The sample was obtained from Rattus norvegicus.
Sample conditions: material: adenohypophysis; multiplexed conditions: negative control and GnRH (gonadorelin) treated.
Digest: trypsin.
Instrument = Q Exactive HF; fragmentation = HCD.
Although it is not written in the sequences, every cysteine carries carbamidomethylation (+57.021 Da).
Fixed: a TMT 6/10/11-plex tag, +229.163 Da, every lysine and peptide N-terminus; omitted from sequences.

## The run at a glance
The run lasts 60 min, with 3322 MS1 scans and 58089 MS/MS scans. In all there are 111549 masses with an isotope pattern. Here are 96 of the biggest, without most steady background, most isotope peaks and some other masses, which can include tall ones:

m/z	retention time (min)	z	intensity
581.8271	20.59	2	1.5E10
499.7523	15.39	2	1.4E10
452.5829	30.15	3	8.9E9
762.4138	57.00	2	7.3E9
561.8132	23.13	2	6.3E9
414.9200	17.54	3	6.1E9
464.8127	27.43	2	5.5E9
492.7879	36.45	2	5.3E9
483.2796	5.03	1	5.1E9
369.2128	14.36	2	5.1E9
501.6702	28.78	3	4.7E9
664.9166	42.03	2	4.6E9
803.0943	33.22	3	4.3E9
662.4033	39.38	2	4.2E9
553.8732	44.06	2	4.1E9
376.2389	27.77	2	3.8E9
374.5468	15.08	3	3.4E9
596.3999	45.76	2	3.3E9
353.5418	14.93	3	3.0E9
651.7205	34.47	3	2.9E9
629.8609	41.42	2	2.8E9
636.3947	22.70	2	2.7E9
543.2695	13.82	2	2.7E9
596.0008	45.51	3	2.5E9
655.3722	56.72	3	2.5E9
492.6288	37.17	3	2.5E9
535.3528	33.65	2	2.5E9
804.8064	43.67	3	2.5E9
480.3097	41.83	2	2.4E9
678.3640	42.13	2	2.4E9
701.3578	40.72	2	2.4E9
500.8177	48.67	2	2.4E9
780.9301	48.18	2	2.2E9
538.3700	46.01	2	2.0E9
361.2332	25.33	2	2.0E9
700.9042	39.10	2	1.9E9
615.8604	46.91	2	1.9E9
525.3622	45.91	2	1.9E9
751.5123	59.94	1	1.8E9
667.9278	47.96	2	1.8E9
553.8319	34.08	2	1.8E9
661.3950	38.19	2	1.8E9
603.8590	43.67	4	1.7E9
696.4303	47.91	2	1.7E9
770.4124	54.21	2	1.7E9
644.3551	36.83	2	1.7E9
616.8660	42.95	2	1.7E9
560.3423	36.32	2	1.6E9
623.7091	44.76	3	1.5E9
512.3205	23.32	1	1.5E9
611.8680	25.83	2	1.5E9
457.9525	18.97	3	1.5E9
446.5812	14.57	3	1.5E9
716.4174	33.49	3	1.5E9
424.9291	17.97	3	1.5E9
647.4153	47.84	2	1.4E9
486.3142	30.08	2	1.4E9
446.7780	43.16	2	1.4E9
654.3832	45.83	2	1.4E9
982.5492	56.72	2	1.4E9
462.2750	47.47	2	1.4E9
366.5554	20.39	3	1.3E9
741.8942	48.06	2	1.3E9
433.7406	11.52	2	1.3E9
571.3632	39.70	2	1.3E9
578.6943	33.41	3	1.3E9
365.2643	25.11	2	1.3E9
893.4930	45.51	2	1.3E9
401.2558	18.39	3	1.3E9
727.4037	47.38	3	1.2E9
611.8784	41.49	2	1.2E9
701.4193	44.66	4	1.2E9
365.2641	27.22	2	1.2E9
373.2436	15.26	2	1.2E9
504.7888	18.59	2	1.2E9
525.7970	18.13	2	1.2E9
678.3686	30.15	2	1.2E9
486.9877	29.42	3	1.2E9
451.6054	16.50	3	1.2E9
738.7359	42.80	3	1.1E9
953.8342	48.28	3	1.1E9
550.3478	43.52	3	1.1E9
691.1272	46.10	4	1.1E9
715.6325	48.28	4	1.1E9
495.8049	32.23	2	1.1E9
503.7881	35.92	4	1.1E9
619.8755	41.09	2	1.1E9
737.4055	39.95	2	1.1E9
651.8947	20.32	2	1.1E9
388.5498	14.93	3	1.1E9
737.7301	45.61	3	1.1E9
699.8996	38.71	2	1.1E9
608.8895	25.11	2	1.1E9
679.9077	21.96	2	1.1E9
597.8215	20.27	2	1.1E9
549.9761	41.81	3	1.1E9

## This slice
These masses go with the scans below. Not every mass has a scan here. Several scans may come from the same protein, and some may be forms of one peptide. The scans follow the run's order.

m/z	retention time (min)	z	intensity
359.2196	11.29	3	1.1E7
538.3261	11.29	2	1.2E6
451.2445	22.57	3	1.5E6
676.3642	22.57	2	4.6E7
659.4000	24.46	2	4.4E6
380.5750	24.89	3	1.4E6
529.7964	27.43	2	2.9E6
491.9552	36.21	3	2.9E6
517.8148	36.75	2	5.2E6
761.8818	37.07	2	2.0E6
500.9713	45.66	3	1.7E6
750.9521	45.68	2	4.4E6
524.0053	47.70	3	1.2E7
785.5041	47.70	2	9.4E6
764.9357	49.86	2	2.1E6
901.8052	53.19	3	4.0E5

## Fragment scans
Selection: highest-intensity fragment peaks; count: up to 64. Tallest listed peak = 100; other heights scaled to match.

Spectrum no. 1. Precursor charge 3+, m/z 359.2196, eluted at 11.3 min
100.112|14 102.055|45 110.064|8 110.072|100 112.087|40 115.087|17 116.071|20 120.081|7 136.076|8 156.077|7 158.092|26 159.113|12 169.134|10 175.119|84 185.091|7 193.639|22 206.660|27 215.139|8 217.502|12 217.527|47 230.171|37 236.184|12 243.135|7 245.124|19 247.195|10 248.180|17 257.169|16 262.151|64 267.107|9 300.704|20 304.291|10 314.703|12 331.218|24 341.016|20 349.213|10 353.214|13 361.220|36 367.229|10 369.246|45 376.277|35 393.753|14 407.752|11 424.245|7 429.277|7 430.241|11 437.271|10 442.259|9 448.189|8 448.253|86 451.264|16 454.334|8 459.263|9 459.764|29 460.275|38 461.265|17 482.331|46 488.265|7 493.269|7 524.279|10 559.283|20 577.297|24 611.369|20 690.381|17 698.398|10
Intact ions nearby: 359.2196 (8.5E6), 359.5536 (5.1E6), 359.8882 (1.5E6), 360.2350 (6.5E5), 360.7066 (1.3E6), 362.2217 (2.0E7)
Explained peaks:
- 448.253: y4
- 175.119: y1
- 262.151: y2
- 482.331: b2-NH3
- 102.055: immonium E
- 112.087: immonium R-NH3
- 230.171: intact tag
- 361.220: y3
- 158.092: y1-NH3
- 577.297: y5
- 193.639: b1++
- 611.369: b3-NH3
- 559.283: y5-H2O
- 245.124: y2-NH3
- 690.381: y6
- 451.264: b6++
- 353.214: prec-H2O+++
- 314.703: b3++
- 407.752: b5++
- 430.241: y4-H2O
- 698.398: b4-NH3
- 349.213: b4-H2O++
- 442.259: b6-H2O++
- 215.139: internal-LE-CO
- 243.135: internal-LE
Top candidate: RLESVSR (confidence 0.99)
Source protein: Multidrug resistance-associated protein 1 (Abcc1, Q8CG09) (or a close relative)

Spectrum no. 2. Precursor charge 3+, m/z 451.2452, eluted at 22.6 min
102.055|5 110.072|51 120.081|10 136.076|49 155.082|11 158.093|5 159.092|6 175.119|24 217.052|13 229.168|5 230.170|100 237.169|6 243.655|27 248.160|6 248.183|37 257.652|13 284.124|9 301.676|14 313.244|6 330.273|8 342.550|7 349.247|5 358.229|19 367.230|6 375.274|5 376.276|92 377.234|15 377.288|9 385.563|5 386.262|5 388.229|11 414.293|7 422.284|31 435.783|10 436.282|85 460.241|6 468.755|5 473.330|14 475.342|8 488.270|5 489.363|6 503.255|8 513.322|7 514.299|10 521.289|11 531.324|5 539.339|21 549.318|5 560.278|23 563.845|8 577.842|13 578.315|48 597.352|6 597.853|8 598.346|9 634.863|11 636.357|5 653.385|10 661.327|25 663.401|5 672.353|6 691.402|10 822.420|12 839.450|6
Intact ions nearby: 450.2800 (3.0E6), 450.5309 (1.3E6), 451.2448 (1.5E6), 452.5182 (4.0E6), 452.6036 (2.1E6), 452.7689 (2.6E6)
Explained peaks:
- 230.170: intact tag
- 136.076: immonium Y
- 578.315: b3
- 661.327: y6
- 175.119: y1
- 560.278: y5
- 358.229: b1
- 521.289: b2
- 388.229: y3
- 691.402: b4
- 503.255: y4
- 158.093: y1-NH3
- 663.401: a4
Top candidate: QYGITGDNVR (confidence 0.99)
Source protein: CDK5 regulatory subunit-associated protein 3 (Cdk5rap3, Q9JLH7)

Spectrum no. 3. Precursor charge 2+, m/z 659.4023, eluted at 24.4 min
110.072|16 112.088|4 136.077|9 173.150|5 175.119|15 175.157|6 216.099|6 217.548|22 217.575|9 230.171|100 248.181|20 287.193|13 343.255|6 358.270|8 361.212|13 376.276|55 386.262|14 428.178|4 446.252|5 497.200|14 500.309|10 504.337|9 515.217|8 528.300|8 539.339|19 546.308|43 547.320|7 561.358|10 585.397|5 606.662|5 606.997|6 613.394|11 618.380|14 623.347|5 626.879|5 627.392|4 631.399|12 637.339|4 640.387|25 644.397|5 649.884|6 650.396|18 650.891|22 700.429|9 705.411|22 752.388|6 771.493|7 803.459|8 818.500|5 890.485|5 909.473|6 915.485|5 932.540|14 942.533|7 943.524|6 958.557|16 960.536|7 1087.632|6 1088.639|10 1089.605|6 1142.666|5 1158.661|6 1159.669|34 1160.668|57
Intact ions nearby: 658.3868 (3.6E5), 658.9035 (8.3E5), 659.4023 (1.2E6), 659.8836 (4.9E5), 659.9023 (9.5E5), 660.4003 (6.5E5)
Explained peaks:
- 230.171: intact tag
- 376.276: y1
- 650.891: prec-NH3++
- 705.411: y5
- 650.396: prec-H2O++
- 386.262: b2
- 932.540: y7
- 618.380: y4
- 287.193: b1
- 613.394: b4
- 500.309: b3
- 561.358: y3
- 700.429: b5
- 504.337: y2
- 358.270: a2
- 942.533: b8
- 818.500: y6
- 585.397: a4
Top candidate: GVNLSGGQK (confidence 0.99)
Source protein: Multidrug resistance-associated protein 1 (Abcc1, Q8CG09)

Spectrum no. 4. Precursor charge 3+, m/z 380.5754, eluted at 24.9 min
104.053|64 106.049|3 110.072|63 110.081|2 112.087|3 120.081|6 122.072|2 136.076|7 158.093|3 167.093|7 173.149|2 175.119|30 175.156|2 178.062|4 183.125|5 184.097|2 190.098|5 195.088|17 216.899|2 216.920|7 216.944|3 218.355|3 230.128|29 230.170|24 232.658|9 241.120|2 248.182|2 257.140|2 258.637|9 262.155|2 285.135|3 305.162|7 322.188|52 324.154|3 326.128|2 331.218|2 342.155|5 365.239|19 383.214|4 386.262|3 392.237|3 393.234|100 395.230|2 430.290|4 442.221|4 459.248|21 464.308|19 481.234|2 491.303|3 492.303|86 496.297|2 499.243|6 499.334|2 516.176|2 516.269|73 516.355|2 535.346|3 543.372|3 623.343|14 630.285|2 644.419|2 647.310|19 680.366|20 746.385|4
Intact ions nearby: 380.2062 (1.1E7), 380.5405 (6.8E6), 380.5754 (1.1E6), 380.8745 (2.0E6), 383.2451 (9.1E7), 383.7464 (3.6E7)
Explained peaks:
- 110.072: immonium H
- 175.119: y1
- 230.170: intact tag
- 430.290: b2
- 383.214: y3
- 158.093: y1-NH3
- 543.372: b3
- 112.087: immonium R-NH3
- 644.419: b4
- 496.297: y4
- 331.218: b1
Top candidate: TVLTIAHR (confidence 0.85); or TVITIAHR (confidence 0.05)
Source protein: Multidrug resistance-associated protein 1 (Abcc1, Q8CG09) (or a close relative)
Another precursor seems to contribute: YVMGHFR, 3+, precursor 380.21. Ions: y2 322.188, y3 459.248, b2 492.303, y4 516.269, b3 623.343, y5 647.310, b4 680.366

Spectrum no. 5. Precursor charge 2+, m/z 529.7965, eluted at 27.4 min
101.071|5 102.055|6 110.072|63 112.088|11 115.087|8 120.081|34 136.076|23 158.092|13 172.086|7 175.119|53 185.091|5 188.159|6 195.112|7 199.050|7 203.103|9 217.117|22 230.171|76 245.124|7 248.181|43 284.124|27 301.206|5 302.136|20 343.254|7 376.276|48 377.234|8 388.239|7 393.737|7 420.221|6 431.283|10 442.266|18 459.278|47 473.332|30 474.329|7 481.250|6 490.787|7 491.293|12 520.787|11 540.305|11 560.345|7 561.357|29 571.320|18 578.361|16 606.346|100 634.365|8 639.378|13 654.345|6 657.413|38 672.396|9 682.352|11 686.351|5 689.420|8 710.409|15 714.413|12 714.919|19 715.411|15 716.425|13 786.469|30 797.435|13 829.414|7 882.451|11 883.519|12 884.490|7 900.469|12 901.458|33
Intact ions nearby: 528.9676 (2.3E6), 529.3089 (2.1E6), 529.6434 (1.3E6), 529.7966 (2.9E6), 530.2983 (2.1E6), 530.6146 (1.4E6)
Explained peaks:
- 230.171: intact tag
- 175.119: y1
- 120.081: immonium F
- 136.076: immonium Y
- 710.409: b4
- 639.378: b3
- 797.435: b5
- 158.092: y1-NH3
- 112.088: immonium R-NH3
- 540.305: b2
- 682.352: y6
- 520.787: prec-H2O++
- 377.234: b1
- 245.124: y2-NH3
- 420.221: y4
Top candidate: FYVASSR (confidence 0.99)
Source protein: Multidrug resistance-associated protein 1 (Abcc1, Q8CG09)

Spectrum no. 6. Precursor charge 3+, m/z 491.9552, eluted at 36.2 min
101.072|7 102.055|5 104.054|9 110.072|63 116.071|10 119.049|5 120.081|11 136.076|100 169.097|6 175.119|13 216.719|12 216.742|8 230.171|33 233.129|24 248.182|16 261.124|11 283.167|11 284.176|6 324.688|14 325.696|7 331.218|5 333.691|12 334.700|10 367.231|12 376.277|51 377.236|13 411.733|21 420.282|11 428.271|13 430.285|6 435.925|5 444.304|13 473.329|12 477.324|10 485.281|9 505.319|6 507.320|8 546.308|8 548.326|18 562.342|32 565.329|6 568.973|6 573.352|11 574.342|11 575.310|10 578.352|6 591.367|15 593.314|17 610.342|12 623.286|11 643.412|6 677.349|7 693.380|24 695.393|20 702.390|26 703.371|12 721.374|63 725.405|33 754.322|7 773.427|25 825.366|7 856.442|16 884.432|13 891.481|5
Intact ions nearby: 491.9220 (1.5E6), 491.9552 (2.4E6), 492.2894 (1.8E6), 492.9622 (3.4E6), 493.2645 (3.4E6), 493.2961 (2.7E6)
Explained peaks:
- 110.072: immonium H
- 230.171: intact tag
- 444.304: b2
- 175.119: y1
- 334.700: b4++
- 325.696: b4-H2O++
- 643.412: y5
- 331.218: b1
- 102.055: immonium E
Top candidate: TLHSCLELLR with an M+3 precursor (confidence 0.30)
Source protein: Double-strand break repair protein MRE11 (Mre11, Q9JIM0), if the peptide is right

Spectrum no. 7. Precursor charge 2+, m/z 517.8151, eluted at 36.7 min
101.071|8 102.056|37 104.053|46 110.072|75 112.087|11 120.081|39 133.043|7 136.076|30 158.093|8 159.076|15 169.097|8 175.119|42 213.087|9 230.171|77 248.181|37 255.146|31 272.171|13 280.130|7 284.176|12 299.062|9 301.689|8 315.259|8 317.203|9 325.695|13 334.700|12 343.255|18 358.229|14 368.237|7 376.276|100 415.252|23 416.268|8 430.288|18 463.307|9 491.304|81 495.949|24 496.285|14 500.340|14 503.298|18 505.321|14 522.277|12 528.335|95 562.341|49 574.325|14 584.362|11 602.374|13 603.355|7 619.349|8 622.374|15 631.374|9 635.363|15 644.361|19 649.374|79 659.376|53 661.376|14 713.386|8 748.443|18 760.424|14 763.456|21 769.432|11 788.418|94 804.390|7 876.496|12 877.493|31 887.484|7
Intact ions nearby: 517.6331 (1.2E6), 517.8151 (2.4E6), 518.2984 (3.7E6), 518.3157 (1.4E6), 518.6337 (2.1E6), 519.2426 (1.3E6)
Explained peaks:
- 230.171: intact tag
- 175.119: y1
- 120.081: immonium F
- 255.146: y2-NH3
- 763.456: b5
- 503.298: b3
- 272.171: y2
- 112.087: immonium R-NH3
- 317.203: b1
- 158.093: y1-NH3
- 416.268: b2
- 619.349: y5
Top candidate: SVSFLPR (confidence 0.90)
Source protein: UTP20 small subunit processome component (Utp20, F1LXT3)

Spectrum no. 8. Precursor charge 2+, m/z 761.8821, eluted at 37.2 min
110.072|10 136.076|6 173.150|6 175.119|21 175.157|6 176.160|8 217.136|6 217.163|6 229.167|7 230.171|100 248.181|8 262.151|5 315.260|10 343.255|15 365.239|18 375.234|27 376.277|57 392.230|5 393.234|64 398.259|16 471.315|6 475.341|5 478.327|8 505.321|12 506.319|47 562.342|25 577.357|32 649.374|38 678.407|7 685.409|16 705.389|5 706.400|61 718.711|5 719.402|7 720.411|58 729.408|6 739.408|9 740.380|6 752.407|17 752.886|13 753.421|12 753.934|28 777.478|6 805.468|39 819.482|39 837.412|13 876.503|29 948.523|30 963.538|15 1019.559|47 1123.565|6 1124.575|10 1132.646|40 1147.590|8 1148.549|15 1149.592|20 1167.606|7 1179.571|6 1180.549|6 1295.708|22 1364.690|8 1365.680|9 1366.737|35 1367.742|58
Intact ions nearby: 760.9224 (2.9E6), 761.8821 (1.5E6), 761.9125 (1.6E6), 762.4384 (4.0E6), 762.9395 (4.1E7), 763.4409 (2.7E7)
Explained peaks:
- 230.171: intact tag
- 375.234: y3
- 175.119: y1
- 343.255: b1
- 315.260: a1
- 471.315: b2
- 262.151: y2
Top candidate: LQESCWDLSR (confidence 0.90)
Source protein: Transcription factor 20 (Tcf20, A0A8I5YBI4)

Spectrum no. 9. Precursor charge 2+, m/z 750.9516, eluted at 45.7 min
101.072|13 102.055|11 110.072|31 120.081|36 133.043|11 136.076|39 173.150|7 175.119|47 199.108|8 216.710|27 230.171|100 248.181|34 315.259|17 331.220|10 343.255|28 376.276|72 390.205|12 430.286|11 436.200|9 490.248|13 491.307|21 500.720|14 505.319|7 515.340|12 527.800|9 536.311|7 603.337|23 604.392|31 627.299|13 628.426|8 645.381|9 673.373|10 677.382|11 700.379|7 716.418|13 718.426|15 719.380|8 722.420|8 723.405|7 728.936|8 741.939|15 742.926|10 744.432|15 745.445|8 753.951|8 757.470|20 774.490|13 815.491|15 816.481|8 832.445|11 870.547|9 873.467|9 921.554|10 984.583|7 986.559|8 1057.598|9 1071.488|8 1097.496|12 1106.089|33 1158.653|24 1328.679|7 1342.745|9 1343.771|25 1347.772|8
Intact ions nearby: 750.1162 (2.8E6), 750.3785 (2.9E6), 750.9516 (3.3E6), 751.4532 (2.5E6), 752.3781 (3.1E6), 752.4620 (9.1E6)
Explained peaks:
- 230.171: intact tag
- 175.119: y1
- 343.255: b1
- 1158.653: y10
- 757.470: b5
- 315.259: a1
- 741.939: prec-H2O++
- 744.432: y6
- 101.072: immonium Q
- 515.340: b3
- 102.055: immonium E
- 1057.598: y9
- 873.467: y7
- 870.547: b6
- 986.559: y8
- 628.426: b4
- 984.583: b7
Top candidate: LTALEINQITR (confidence 0.99)
Source protein: WD repeat-containing protein 35 (Wdr35, A6N6J5)

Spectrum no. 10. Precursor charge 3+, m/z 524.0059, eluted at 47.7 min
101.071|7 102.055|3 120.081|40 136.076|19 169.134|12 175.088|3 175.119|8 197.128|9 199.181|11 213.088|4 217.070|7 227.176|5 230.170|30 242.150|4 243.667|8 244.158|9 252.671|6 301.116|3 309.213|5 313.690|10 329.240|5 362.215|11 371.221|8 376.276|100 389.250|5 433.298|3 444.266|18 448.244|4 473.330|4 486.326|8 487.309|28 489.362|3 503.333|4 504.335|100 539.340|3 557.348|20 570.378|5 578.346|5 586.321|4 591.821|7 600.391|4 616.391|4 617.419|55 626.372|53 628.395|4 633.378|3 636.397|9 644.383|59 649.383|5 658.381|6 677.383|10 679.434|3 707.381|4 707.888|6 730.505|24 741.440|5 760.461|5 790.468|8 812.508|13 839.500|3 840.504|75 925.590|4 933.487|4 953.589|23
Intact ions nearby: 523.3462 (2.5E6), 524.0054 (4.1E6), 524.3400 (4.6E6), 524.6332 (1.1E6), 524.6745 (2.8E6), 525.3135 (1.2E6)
Explained peaks:
- 376.276: y1
- 504.335: y2
- 840.504: b6
- 644.383: b4
- 617.419: y3
- 626.372: b4-H2O
- 230.170: intact tag
- 487.309: y2-NH3
- 730.505: y4
- 953.589: b7
- 557.348: b3
- 444.266: b2
- 812.508: a6
- 169.134: internal-PV-CO
- 199.181: internal-LL-CO
- 244.158: y2-NH3++
- 197.128: internal-PV
- 486.326: y2-H2O
- 101.071: immonium Q
- 252.671: y2++
- 329.240: b1
- 741.440: b5
- 227.176: internal-LL
- 309.213: y3++
- 242.150: internal-LQ
- 925.590: a7
- 600.391: y3-NH3
- 616.391: a4
- 539.340: b3-H2O
Top candidate: VDISPVLLQK (confidence 0.99)
Source protein: Double-strand break repair protein MRE11 (Mre11, Q9JIM0)

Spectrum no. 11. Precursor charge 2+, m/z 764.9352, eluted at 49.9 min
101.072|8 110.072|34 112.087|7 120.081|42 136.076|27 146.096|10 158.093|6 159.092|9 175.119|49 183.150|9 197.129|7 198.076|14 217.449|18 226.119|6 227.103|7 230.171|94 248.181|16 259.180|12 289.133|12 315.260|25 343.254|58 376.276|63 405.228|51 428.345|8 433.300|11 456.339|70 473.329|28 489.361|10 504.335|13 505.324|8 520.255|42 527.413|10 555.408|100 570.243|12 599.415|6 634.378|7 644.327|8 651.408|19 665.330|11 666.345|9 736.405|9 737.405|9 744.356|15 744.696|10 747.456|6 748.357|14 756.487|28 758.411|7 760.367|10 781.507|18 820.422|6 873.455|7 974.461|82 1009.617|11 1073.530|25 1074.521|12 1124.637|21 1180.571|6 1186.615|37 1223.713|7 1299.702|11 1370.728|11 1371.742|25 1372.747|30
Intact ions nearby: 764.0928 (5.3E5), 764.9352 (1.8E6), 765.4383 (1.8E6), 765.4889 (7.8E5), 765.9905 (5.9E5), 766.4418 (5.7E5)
Explained peaks:
- 555.408: b3
- 230.171: intact tag
- 974.461: y8
- 456.339: b2
- 343.254: b1
- 405.228: y3
- 175.119: y1
- 520.255: y4
- 1186.615: y10
- 315.260: a1
- 1073.530: y9
- 1124.637: b8
- 781.507: b5
- 289.133: y2-NH3
- 570.243: internal-PEIDD
- 1009.617: b7
- 527.413: a3
- 428.345: a2
- 227.103: internal-PE
- 112.087: immonium R-NH3
- 1223.713: b9
- 197.129: internal-VP
- 158.093: y1-NH3
Top candidate: LLVPEIDDVMR (confidence 0.99)
Source protein: UTP20 small subunit processome component (Utp20, F1LXT3)

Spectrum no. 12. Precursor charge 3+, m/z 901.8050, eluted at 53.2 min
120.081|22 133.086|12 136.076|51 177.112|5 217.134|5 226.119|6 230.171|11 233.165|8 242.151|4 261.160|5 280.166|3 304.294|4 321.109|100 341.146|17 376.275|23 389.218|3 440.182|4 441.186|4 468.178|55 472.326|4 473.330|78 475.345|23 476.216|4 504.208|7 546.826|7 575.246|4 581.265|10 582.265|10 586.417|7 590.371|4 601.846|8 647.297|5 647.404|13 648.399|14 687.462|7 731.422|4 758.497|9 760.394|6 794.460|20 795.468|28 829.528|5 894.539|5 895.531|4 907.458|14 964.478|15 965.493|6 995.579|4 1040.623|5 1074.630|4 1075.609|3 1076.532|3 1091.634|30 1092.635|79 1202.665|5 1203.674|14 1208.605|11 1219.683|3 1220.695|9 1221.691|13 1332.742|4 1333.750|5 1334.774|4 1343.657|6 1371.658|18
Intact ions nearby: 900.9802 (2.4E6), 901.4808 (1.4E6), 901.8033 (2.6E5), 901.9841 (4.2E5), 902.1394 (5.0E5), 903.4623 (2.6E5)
Explained peaks:
- 473.330: y2
- 136.076: immonium Y
- 376.275: y1
- 120.081: immonium F
- 1371.658: b10
- 341.146: internal-PQD
- 964.478: b7
- 907.458: b6
- 230.171: intact tag
- 1208.605: b9
- 758.497: y5
- 504.208: internal-YPQD
- 586.417: y3
- 687.462: y4
- 760.394: b5
- 829.528: y6
- 647.297: b4
- 1333.750: y10 isotope
- 1332.742: y10
- 575.246: internal-PQDYA
Top candidate: NMGDLFGPFYPQDYAATLPK (confidence 0.99)
Source protein: Transcription factor 20 (Tcf20, A0A8I5YBI4)

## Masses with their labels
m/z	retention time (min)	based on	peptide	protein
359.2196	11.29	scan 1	RLESVSR	Abcc1 (or a close relative)
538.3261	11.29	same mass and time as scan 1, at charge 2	RLESVSR	Abcc1 (or a close relative)
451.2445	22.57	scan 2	QYGITGDNVR	Cdk5rap3
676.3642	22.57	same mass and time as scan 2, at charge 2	QYGITGDNVR	Cdk5rap3
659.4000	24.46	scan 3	GVNLSGGQK	Abcc1
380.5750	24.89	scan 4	TVLTIAHR	Abcc1 (or a close relative)
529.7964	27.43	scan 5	FYVASSR	Abcc1
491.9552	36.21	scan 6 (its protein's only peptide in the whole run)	TLHSCLELLR with an M+3 precursor (only a guess)	Mre11, if the peptide is right (rests on one peptide)
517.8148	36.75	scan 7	SVSFLPR	Utp20
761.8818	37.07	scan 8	LQESCWDLSR	Tcf20
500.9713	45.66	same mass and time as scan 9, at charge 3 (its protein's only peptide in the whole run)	LTALEINQITR	Wdr35 (rests on one peptide)
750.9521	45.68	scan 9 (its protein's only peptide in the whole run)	LTALEINQITR	Wdr35 (rests on one peptide)
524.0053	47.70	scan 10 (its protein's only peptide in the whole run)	VDISPVLLQK	Mre11 (rests on one peptide)
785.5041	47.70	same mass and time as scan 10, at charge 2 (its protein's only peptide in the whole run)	VDISPVLLQK	Mre11 (rests on one peptide)
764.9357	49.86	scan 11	LLVPEIDDVMR	Utp20
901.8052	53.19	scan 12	NMGDLFGPFYPQDYAATLPK	Tcf20

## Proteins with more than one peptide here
- Scans 1, 3, 4 and 5: 4 peptides of Multidrug resistance-associated protein 1 (Abcc1, Q8CG09). These scans cover residues 766-774, 1133-1139, 1143-1149 and 1481-1488 of its 1532 residues. 2 of the peptides could also come from a close relative.
- Scans 7 and 11: 2 peptides of UTP20 small subunit processome component (Utp20, F1LXT3). These scans cover residues 1768-1774 and 2243-2253 of its 2795 residues.
- Scans 8 and 12: 2 peptides of Transcription factor 20 (Tcf20, A0A8I5YBI4). These scans cover residues 1216-1225 and 1748-1767 of its 1992 residues.